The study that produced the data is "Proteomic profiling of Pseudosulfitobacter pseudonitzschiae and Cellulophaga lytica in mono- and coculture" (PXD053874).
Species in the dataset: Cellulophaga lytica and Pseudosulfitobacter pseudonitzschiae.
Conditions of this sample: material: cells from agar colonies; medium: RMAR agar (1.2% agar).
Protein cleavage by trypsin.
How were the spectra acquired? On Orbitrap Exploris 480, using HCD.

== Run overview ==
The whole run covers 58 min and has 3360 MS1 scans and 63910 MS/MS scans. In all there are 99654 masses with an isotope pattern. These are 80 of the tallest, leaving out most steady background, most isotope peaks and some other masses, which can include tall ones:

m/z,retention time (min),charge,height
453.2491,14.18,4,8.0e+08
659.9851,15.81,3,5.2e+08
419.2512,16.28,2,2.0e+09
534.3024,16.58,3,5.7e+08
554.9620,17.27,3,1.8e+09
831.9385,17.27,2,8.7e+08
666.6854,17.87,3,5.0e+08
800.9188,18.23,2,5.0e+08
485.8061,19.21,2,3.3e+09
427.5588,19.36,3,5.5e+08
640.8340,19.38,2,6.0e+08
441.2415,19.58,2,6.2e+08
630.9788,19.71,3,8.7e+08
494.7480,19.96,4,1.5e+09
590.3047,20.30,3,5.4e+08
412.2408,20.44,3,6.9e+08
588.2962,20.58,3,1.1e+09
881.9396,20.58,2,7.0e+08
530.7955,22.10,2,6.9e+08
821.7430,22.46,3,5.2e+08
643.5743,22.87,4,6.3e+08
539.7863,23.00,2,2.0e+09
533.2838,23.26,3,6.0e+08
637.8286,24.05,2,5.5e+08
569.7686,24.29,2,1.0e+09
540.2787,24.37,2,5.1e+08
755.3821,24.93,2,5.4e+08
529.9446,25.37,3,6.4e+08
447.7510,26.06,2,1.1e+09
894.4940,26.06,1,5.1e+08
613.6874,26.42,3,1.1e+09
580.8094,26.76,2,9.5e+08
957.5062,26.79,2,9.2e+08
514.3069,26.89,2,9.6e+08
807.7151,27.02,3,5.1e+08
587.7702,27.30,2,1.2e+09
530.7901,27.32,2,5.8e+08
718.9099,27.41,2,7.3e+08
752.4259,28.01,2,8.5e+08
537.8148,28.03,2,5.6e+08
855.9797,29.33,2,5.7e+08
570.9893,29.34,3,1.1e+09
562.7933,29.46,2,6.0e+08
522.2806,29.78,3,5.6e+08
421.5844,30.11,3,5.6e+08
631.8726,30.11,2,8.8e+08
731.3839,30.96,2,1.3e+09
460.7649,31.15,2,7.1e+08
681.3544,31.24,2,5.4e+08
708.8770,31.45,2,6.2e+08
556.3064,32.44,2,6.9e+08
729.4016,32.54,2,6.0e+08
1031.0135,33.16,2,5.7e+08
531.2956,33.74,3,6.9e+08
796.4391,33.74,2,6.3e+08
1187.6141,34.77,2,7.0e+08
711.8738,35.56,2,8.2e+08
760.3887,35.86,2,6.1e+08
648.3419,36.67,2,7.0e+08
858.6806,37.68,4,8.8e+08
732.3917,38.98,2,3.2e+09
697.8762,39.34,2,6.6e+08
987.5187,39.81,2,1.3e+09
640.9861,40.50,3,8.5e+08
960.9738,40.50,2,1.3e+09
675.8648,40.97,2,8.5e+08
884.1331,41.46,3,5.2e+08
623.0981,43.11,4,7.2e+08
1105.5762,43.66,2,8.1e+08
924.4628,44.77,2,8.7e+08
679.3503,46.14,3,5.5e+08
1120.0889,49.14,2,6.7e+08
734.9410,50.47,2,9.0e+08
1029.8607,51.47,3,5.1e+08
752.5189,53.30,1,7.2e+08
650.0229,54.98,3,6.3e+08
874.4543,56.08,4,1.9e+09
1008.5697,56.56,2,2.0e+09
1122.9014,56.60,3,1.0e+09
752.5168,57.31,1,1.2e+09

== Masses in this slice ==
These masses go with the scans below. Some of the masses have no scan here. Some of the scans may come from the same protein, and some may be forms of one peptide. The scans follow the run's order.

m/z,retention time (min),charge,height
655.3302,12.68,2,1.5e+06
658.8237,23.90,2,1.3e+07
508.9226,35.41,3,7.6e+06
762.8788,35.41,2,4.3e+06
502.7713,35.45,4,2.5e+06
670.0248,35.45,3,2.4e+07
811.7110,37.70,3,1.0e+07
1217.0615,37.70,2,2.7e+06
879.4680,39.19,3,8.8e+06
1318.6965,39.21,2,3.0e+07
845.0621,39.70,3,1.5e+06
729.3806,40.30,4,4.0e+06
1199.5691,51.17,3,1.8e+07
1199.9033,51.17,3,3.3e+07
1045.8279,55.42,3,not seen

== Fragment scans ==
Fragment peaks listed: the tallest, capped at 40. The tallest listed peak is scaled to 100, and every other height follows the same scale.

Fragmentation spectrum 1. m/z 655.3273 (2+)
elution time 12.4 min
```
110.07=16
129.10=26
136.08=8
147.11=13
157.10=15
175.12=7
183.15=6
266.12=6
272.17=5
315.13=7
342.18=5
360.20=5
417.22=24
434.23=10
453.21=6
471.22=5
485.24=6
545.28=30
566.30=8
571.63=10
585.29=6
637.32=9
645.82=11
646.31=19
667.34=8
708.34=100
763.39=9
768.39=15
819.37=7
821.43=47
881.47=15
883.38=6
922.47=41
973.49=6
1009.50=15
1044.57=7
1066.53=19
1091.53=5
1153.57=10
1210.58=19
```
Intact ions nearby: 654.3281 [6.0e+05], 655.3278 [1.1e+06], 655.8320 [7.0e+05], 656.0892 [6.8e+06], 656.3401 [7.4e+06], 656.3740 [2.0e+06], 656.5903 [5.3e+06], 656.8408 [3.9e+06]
Sequence: VGSGSTIYQGANR
Conf.: confident, 99%
Protein: TonB-dependent receptor (Celly_1047, F0RES1)
Annotated peaks: {"129.10": "a2", "136.08": "immonium Y", "157.10": "b2", "175.12": "y1", "360.20": "y3", "417.22": "y4", "471.22": "b6-H2O", "545.28": "y5", "646.31": "precursor-H2O++", "708.34": "y6", "821.43": "y7", "922.47": "y8", "1009.50": "y9", "1066.53": "y10", "1153.57": "y11", "1210.58": "y12"}

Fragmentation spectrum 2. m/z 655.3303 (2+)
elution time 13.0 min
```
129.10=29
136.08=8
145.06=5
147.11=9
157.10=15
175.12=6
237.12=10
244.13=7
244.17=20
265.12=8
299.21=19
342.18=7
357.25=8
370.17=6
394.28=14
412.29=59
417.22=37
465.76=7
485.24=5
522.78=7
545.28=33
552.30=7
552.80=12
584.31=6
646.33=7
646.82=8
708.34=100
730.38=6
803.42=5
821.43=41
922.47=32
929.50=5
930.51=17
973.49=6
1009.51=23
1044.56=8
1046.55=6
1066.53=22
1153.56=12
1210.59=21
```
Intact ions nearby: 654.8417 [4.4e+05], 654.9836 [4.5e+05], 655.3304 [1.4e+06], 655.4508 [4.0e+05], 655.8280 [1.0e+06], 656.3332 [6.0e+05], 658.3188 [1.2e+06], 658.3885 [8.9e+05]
Same precursor as scan 1. The peaks in common include that scan's y5, y6, y7, y8, y9, y10, y11 and y12.
Sequence: VGSGSTIYQGANR
Conf.: confident, 99%
Protein: TonB-dependent receptor (Celly_1047, F0RES1)
Annotated peaks: {"129.10": "a2", "136.08": "immonium Y", "145.06": "int(GS)", "157.10": "b2", "175.12": "y1", "244.13": "b3", "370.17": "b5-H2O", "417.22": "y4", "545.28": "y5", "584.31": "b7-H2O", "646.33": "precursor-H2O++", "646.82": "precursor-NH3++", "708.34": "y6", "821.43": "y7", "922.47": "y8", "1009.51": "y9", "1066.53": "y10", "1153.56": "y11", "1210.59": "y12"}

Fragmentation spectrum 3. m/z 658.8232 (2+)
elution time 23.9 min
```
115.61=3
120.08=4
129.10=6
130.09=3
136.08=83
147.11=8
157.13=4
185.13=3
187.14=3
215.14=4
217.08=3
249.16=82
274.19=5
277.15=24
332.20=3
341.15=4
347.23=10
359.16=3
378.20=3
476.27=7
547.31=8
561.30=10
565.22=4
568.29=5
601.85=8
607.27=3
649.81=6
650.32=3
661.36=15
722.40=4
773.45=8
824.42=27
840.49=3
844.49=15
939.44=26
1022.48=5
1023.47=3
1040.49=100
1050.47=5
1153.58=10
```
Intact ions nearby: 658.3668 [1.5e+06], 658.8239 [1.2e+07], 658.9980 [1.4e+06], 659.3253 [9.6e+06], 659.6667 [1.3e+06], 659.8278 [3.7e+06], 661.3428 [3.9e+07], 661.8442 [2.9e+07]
Sequence: YLTDYNAESIK
Conf.: confident, 99%
Protein: TonB-dependent receptor (Celly_1047, F0RES1)
Annotated peaks: {"129.10": "y1-H2O", "130.09": "y1-NH3", "136.08": "immonium Y", "147.11": "y1", "187.14": "int(LT-CO)", "215.14": "int(LT)", "217.08": "int(TD)", "249.16": "a2", "277.15": "b2", "347.23": "y3", "378.20": "b3", "476.27": "y4", "547.31": "y5", "568.29": "y10-H2O++", "661.36": "y6", "824.42": "y7", "939.44": "y8", "1022.48": "y9-H2O", "1023.47": "y9-NH3", "1040.49": "y9", "1153.58": "y10"}

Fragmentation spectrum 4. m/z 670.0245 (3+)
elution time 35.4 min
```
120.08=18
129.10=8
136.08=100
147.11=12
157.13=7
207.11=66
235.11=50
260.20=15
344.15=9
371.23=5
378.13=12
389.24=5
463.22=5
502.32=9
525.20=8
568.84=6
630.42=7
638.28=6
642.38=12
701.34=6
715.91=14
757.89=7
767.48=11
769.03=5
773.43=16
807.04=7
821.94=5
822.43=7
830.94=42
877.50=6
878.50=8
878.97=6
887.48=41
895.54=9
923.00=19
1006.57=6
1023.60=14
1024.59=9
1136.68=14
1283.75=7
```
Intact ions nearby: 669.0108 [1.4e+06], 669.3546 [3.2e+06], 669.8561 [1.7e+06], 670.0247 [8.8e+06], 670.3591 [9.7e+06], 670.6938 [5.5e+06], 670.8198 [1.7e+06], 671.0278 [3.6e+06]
Sequence: YAIDDFFLQQHKLEIK
Conf.: confident, 99%
Protein: TonB-dependent receptor (Celly_1047, F0RES1)
Annotated peaks: {"120.08": "immonium F", "129.10": "y1-H2O", "136.08": "immonium Y", "147.11": "y1", "207.11": "a2", "235.11": "b2", "260.20": "y2", "344.15": "int(IDD)", "371.23": "y3-H2O", "378.13": "int(DDF)", "389.24": "y3", "463.22": "b4", "502.32": "y4", "525.20": "int(DDFF)", "568.84": "y9++", "630.42": "y5", "642.38": "y10++", "715.91": "y11++", "767.48": "y6", "773.43": "y12++", "821.94": "y13-H2O++", "822.43": "y13-NH3++", "830.94": "y13++", "878.97": "y14-NH3++", "887.48": "y14++", "895.54": "y7", "923.00": "y15++", "1006.57": "y8-NH3", "1023.60": "y8", "1136.68": "y9", "1283.75": "y10"}

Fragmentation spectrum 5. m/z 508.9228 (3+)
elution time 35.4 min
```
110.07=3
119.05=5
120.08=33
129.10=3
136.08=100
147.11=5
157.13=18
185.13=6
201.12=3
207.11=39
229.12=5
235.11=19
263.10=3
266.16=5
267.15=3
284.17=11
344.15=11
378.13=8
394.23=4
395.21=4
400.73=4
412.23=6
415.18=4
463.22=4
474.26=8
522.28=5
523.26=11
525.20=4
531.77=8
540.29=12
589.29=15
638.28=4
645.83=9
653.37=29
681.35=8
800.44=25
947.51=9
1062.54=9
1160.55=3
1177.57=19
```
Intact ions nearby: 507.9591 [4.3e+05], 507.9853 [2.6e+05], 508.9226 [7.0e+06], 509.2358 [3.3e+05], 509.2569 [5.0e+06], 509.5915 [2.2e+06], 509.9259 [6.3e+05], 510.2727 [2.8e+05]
Relative to scan 4, this peptide measures about 483.31 Da lighter. Recurring here: that scan's b2, b4 and y1. Moved by the same mass: scan 4's y6 to 284.17 (y2 here), y7 to 412.23 (y3 here), y8 to 540.29 (y4 here), y9 to 653.37 (y5 here), y10 to 800.44 (y6 here).
Sequence: YAIDDFFLQQHK
Conf.: confident, 99%
Protein: TonB-dependent receptor (Celly_1047, F0RES1)
Annotated peaks: {"110.07": "immonium H", "120.08": "immonium F", "129.10": "y1-H2O", "136.08": "immonium Y", "147.11": "y1", "157.13": "int(AI-CO)", "185.13": "int(AI)", "201.12": "int(ID-CO)", "207.11": "a2", "229.12": "int(ID)", "235.11": "b2", "263.10": "int(DF)", "266.16": "y2-H2O", "267.15": "y2-NH3", "284.17": "y2", "344.15": "int(IDD)", "378.13": "int(DDF)", "400.73": "y6++", "412.23": "y3", "415.18": "int(AIDD)", "463.22": "b4", "474.26": "y7++", "522.28": "y4-H2O", "523.26": "y4-NH3", "525.20": "int(DDFF)", "531.77": "y8++", "540.29": "y4", "589.29": "y9++", "645.83": "y10++", "653.37": "y5", "681.35": "y11++", "800.44": "y6", "947.51": "y7", "1062.54": "y8", "1160.55": "y9-NH3", "1177.57": "y9"}

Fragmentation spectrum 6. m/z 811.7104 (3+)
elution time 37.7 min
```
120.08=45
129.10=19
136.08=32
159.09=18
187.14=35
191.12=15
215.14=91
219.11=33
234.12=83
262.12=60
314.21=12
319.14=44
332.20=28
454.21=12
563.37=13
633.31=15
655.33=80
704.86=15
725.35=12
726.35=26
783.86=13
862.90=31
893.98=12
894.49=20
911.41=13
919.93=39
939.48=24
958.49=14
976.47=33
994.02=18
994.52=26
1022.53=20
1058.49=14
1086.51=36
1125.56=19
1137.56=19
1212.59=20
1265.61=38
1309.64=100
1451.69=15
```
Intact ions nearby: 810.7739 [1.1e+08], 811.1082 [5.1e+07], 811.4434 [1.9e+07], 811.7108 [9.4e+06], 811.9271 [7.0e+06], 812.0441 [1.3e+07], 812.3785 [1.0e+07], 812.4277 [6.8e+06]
Sequence: NFGYLNGTDWGADNETDKLFR
Conf.: confident, 99%
Protein: TonB-dependent receptor (Celly_1047, F0RES1)
Annotated peaks: {"120.08": "immonium F", "136.08": "immonium Y", "159.09": "immonium W", "234.12": "a2", "262.12": "b2", "319.14": "b3", "563.37": "y4", "633.31": "y11++", "726.35": "y12++", "783.86": "y13++", "862.90": "y15++", "911.41": "y16-NH3++", "919.93": "y16++", "976.47": "y17++", "1022.53": "y8", "1086.51": "y19++", "1137.56": "y9", "1265.61": "y11", "1451.69": "y12"}

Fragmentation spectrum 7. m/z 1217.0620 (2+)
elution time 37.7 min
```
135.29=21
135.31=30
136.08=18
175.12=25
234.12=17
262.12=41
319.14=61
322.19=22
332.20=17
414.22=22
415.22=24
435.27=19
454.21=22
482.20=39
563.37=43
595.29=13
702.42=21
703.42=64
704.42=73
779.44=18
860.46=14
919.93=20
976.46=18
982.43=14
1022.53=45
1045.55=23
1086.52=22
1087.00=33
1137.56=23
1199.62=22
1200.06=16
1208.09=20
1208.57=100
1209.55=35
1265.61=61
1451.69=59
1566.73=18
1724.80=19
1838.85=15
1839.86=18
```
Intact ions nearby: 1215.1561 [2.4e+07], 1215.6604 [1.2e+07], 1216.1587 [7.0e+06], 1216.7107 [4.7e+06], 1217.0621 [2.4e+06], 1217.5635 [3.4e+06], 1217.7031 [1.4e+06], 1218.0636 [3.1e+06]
Same neutral mass as scan 6, at another charge and at about the same time. Recurring here: scan 6's y4, y8, y9, y11, y12, y16++, y17++ and y19++.
Sequence: NFGYLNGTDWGADNETDKLFR
Conf.: confident, 99%
Protein: TonB-dependent receptor (Celly_1047, F0RES1)
Annotated peaks: {"136.08": "immonium Y", "175.12": "y1", "234.12": "a2", "262.12": "b2", "319.14": "b3", "322.19": "y2", "435.27": "y3", "454.21": "a4", "482.20": "b4", "563.37": "y4", "595.29": "b5", "779.44": "y6", "919.93": "y16++", "976.46": "y17++", "982.43": "b9", "1022.53": "y8", "1086.52": "y19++", "1137.56": "y9", "1265.61": "y11", "1451.69": "y12", "1566.73": "y13", "1724.80": "y15", "1838.85": "y16", "1839.86": "y16 M+1"}

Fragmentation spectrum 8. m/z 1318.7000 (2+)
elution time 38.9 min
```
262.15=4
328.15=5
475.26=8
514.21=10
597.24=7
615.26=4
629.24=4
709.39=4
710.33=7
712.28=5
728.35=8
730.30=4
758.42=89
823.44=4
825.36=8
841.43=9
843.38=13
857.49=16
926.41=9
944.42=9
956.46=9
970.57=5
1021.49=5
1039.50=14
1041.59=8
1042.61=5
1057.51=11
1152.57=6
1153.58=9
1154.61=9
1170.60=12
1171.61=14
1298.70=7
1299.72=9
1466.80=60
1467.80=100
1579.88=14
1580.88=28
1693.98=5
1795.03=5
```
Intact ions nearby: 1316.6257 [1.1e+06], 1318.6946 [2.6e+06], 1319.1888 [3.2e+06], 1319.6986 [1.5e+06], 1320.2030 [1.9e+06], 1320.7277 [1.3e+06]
Sequence: TIDPETGETILPAGAEALVPSVNVSR
Conf.: fairly confident, 90%
Protein: TonB-dependent receptor (Celly_1047, F0RES1)
Annotated peaks: {"262.15": "y2", "328.15": "int(PET)", "475.26": "y4", "514.21": "int(PETGE)", "615.26": "int(PETGET)", "758.42": "y7", "825.36": "b8-H2O", "843.38": "b8", "857.49": "y8", "926.41": "b9-H2O", "944.42": "b9", "970.57": "y9", "1039.50": "b10-H2O", "1057.51": "b10", "1152.57": "b11-H2O", "1170.60": "b11", "1171.61": "b11 M+1", "1298.70": "y13", "1466.80": "y15", "1467.80": "y15 M+1", "1579.88": "y16"}

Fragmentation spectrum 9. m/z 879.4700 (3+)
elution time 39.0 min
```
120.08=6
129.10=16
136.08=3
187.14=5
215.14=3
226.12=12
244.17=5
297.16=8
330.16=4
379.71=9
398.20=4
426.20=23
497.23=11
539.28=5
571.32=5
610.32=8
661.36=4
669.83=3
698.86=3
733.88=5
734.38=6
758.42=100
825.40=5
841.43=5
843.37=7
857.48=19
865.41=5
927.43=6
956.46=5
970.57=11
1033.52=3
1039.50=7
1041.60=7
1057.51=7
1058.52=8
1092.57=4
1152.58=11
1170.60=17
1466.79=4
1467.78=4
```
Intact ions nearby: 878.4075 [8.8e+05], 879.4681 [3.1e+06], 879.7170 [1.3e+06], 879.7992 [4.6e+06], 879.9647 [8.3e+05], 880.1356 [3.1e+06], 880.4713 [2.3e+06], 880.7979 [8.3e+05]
The same neutral mass as scan 8, in a different charge state and at about the same time. The peaks in common include that scan's b8, b10, b11, y7, y8, y9 and y15.
Sequence: TIDPETGETILPAGAEALVPSVNVSR
Conf.: fairly confident, 90%
Protein: TonB-dependent receptor (Celly_1047, F0RES1)
Annotated peaks: {"187.14": "a2", "215.14": "b2", "226.12": "int(PAG)", "297.16": "int(PAGA)", "330.16": "b3", "379.71": "y7++", "398.20": "int(PSVN)", "426.20": "int(PAGAE)", "497.23": "int(PAGAEA)", "661.36": "y6", "758.42": "y7", "843.37": "b8", "857.48": "y8", "970.57": "y9", "1039.50": "b10-H2O", "1041.60": "y10", "1057.51": "b10", "1058.52": "b10 M+1", "1152.58": "b11-H2O", "1170.60": "b11", "1466.79": "y15"}

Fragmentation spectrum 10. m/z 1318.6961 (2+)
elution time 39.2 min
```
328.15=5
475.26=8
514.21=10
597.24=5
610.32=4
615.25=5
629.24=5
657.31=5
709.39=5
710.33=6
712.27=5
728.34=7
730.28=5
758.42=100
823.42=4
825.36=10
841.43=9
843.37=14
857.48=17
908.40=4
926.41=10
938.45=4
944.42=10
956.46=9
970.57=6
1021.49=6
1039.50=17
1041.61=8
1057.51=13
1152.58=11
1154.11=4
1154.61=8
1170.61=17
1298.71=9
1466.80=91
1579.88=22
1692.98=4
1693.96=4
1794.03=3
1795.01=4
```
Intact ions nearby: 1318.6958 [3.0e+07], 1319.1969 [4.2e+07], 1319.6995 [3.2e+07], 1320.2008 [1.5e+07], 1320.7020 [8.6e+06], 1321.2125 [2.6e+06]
Same precursor as scan 8 and at about the same time. Shared peaks include scan 8's b10, y4, y7, y8, y9, y13, y15 and y16.
Sequence: TIDPETGETILPAGAEALVPSVNVSR
Conf.: fairly confident, 90%
Protein: TonB-dependent receptor (Celly_1047, F0RES1)
Annotated peaks: {"328.15": "int(PET)", "475.26": "y4", "514.21": "int(PETGE)", "657.31": "b6", "758.42": "y7", "825.36": "b8-H2O", "843.37": "b8", "857.48": "y8", "926.41": "b9-H2O", "944.42": "b9", "970.57": "y9", "1039.50": "b10-H2O", "1041.61": "y10", "1057.51": "b10", "1152.58": "b11-H2O", "1154.11": "y23++", "1154.61": "y23++ M+1", "1298.71": "y13", "1466.80": "y15", "1579.88": "y16", "1692.98": "y17", "1794.03": "y18"}

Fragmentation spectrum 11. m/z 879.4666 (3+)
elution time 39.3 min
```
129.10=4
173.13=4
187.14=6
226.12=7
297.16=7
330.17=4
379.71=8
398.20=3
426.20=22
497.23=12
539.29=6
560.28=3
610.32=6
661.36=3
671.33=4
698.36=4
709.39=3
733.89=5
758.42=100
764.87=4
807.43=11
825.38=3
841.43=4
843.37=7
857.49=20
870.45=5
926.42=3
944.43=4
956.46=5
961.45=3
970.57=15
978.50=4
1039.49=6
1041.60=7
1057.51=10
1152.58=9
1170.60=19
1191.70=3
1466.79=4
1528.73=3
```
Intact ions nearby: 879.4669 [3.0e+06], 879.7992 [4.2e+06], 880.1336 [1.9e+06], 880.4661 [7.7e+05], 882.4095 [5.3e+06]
The same neutral mass as scan 10, in a different charge state and at about the same time. The peaks in common include scan 10's b8, b9, b10, y7, y8, y9, y10 and y15.
Sequence: TIDPETGETILPAGAEALVPSVNVSR
Conf.: fairly confident, 90%
Protein: TonB-dependent receptor (Celly_1047, F0RES1)
Annotated peaks: {"187.14": "a2", "226.12": "int(PAG)", "297.16": "int(PAGA)", "330.17": "b3", "379.71": "y7++", "398.20": "int(PSVN)", "426.20": "int(PAGAE)", "497.23": "int(PAGAEA)", "661.36": "y6", "733.89": "y15++", "758.42": "y7", "825.38": "b8-H2O", "843.37": "b8", "857.49": "y8", "926.42": "b9-H2O", "944.43": "b9", "970.57": "y9", "1039.49": "b10-H2O", "1041.60": "y10", "1057.51": "b10", "1152.58": "b11-H2O", "1170.60": "b11", "1466.79": "y15"}

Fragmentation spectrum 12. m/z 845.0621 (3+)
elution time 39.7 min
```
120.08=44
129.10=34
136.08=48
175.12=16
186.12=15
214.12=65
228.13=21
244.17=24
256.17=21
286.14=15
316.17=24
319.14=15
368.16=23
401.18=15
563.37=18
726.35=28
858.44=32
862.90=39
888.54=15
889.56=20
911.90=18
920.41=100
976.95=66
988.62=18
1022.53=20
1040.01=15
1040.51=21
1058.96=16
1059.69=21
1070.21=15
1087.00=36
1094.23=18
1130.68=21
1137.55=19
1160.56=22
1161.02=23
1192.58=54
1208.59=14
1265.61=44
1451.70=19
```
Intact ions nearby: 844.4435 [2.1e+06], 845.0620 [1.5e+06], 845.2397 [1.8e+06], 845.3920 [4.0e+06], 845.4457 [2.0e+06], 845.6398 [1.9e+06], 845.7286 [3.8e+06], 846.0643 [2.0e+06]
Compared with scan 7, the neutral mass is about 100.06 Da heavier. Recurring here: that scan's y1, y8, y9, y11 and y12.
Sequence: VNFGYLN(+0.98)GTDWGADNETDKLFR
Conf.: confident, 99%
Protein: TonB-dependent receptor (Celly_1047, F0RES1)
Annotated peaks: {"120.08": "immonium F", "136.08": "immonium Y", "175.12": "y1", "186.12": "a2", "214.12": "b2", "286.14": "int(LN(+0.98)G)", "319.14": "int(NFG)", "368.16": "int(FGY)", "401.18": "b4-NH3", "726.35": "y12++", "862.90": "y15++", "911.90": "y16-NH3++", "920.41": "y16++", "976.95": "y17++", "1022.53": "y8", "1087.00": "y19++", "1137.55": "y9", "1208.59": "y10", "1265.61": "y11", "1451.70": "y12"}

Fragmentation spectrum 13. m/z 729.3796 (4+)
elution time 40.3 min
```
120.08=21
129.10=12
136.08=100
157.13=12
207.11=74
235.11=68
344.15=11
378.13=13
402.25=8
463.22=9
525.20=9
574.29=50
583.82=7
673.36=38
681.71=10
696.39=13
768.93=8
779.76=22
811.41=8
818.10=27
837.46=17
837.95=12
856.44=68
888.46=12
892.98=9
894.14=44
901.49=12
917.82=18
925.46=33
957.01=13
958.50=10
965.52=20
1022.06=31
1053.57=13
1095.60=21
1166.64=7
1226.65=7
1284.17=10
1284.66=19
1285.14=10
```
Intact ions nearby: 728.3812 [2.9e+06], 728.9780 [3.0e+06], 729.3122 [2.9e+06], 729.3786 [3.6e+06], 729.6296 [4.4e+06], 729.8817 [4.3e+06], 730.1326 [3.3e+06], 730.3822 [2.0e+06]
Compared with scan 4, the neutral mass is about 906.44 Da heavier. Shared peaks include that scan's b2 and b4. Moved by the same mass, divided by the ion's charge: scan 4's y2 to 1166.64 (y9 here), y9++ to 1022.06 (y16++ here), y10++ to 1095.60 (y17++ here), y12++ to 1226.65 (y19++ here), y13++ to 1284.17 (y20++ here).
Sequence: YAIDDFFLQQHKLEIKNDNFFLR
Conf.: confident, 99%
Protein: TonB-dependent receptor (Celly_1047, F0RES1)
Annotated peaks: {"120.08": "immonium F", "136.08": "immonium Y", "207.11": "a2", "235.11": "b2", "344.15": "int(IDD)", "378.13": "int(DDF)", "463.22": "b4", "525.20": "int(DDFF)", "583.82": "y9++", "681.71": "y16+++", "696.39": "y5", "768.93": "y12++", "779.76": "y18+++", "811.41": "y6", "818.10": "y19+++", "837.46": "y13++", "856.44": "y20+++", "892.98": "y14-NH3++", "894.14": "y21+++", "901.49": "y14++", "917.82": "y22+++", "925.46": "y7", "957.01": "y15-NH3++", "965.52": "y15++", "1022.06": "y16++", "1095.60": "y17++", "1166.64": "y9", "1226.65": "y19++", "1284.17": "y20++", "1284.66": "y20++ M+1"}

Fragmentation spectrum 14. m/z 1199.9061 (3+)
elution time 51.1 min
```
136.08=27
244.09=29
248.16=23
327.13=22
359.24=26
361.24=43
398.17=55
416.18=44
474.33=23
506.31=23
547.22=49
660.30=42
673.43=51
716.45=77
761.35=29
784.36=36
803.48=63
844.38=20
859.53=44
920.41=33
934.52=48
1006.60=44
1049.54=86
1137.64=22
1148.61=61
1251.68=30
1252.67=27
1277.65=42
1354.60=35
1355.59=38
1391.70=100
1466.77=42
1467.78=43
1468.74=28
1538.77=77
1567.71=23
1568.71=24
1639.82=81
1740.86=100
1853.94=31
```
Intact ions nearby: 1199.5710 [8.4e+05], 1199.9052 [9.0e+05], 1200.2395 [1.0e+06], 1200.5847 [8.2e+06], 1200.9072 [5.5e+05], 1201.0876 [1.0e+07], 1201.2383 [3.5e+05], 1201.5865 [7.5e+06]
Sequence: GFTRDDLDYDGVNVYGDEVSQNMFSVAQILTK at M+1
Conf.: fairly confident, 90%
Protein: TonB-dependent receptor (Celly_1047, F0RES1)
Annotated peaks: {"136.08": "immonium Y", "248.16": "y2", "361.24": "y3", "474.33": "y4", "673.43": "y6", "784.36": "b14++", "859.53": "y8", "920.41": "b8", "1006.60": "y9", "1137.64": "y10", "1251.68": "y11", "1354.60": "b12", "1466.77": "y13", "1467.78": "y13 M+1", "1567.71": "b14", "1568.71": "b14 M+1"}

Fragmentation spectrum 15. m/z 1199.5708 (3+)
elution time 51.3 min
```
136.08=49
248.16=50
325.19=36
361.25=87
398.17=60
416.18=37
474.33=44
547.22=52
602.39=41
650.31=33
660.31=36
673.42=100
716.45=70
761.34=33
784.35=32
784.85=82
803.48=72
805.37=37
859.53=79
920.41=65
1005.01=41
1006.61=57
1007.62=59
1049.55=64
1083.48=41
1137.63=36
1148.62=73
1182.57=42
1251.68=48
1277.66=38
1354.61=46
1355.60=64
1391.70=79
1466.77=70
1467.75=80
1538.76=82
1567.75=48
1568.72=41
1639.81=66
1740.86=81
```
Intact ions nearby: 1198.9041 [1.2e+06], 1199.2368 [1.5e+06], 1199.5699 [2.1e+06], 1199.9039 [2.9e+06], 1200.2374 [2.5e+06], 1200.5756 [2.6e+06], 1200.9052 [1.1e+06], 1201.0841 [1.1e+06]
Sequence: GFTRDDLDYDGVNVYGDEVSQNMFSVAQILTK
Conf.: fairly confident, 90%
Protein: TonB-dependent receptor (Celly_1047, F0RES1)
Annotated peaks: {"136.08": "immonium Y", "248.16": "y2", "361.25": "y3", "474.33": "y4", "602.39": "y5", "673.42": "y6", "784.35": "b14++", "805.37": "b7", "859.53": "y8", "920.41": "b8", "1006.61": "y9", "1007.62": "y9 M+1", "1083.48": "b9", "1137.63": "y10", "1251.68": "y11", "1354.61": "b12", "1355.60": "b12 M+1", "1466.77": "y13"}

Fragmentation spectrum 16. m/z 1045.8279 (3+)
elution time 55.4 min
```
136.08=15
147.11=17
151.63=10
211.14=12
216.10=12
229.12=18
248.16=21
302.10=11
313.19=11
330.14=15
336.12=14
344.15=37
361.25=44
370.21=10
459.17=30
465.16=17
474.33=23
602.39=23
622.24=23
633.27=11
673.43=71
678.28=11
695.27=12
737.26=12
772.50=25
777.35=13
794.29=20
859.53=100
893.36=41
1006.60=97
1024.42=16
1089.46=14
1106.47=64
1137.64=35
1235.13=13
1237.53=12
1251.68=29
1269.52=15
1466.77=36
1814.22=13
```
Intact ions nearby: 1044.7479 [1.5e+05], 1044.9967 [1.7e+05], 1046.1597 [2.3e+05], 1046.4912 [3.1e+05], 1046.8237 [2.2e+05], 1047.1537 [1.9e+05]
Relative to scan 15, this peptide measures about 461.23 Da lighter. The peaks in common include that scan's y4, y5, y6, y8, y9, y10, y11 and y13. Moved by the same mass: scan 15's b7 to 344.15 (b3 here), b8 to 459.17 (b4 here), b9 to 622.24 (b5 here).
Sequence: DDLDYDGVNVYGDEVSQNMFSVAQILTK
Conf.: confident, 99%
Protein: TonB-dependent receptor (Celly_1047, F0RES1)
Annotated peaks: {"136.08": "immonium Y", "147.11": "y1", "216.10": "int(SQ)", "229.12": "int(DL)", "248.16": "y2", "302.10": "int(GDE)", "313.19": "int(VNV)", "330.14": "int(SQN)", "336.12": "int(YDG)", "344.15": "b3", "361.25": "y3", "459.17": "b4", "465.16": "int(YGDE)", "474.33": "y4", "602.39": "y5", "622.24": "b5", "673.43": "y6", "737.26": "b6", "772.50": "y7", "794.29": "b7", "859.53": "y8", "893.36": "b8", "1006.60": "y9", "1106.47": "b10", "1137.64": "y10", "1251.68": "y11", "1269.52": "b11", "1466.77": "y13"}

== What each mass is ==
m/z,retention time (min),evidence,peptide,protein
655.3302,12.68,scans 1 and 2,VGSGSTIYQGANR,TonB-dependent receptor (F0RES1)
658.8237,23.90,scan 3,YLTDYNAESIK,TonB-dependent receptor (F0RES1)
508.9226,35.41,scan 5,YAIDDFFLQQHK,TonB-dependent receptor (F0RES1)
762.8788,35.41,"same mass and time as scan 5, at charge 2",YAIDDFFLQQHK,TonB-dependent receptor (F0RES1)
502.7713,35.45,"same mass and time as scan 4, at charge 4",YAIDDFFLQQHKLEIK,TonB-dependent receptor (F0RES1)
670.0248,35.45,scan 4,YAIDDFFLQQHKLEIK,TonB-dependent receptor (F0RES1)
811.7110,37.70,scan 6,NFGYLNGTDWGADNETDKLFR,TonB-dependent receptor (F0RES1)
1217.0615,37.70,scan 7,NFGYLNGTDWGADNETDKLFR,TonB-dependent receptor (F0RES1)
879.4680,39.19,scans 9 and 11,TIDPETGETILPAGAEALVPSVNVSR,TonB-dependent receptor (F0RES1)
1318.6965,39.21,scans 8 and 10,TIDPETGETILPAGAEALVPSVNVSR,TonB-dependent receptor (F0RES1)
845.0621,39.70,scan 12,VNFGYLN(+0.98)GTDWGADNETDKLFR,TonB-dependent receptor (F0RES1)
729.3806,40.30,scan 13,YAIDDFFLQQHKLEIKNDNFFLR,TonB-dependent receptor (F0RES1)
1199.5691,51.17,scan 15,GFTRDDLDYDGVNVYGDEVSQNMFSVAQILTK,TonB-dependent receptor (F0RES1)
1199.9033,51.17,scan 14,GFTRDDLDYDGVNVYGDEVSQNMFSVAQILTK at M+1,TonB-dependent receptor (F0RES1)
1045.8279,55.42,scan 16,DDLDYDGVNVYGDEVSQNMFSVAQILTK,TonB-dependent receptor (F0RES1)

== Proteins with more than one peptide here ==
- Scans 1, 2, 3, 4, 5, 6, 7, 8, 9, 10, 11, 12, 13, 14, 15 and 16: 10 peptides of TonB-dependent receptor (Celly_1047, F0RES1). These scans cover residues 275-354, 361-371 and 393-428 of its 934 residues.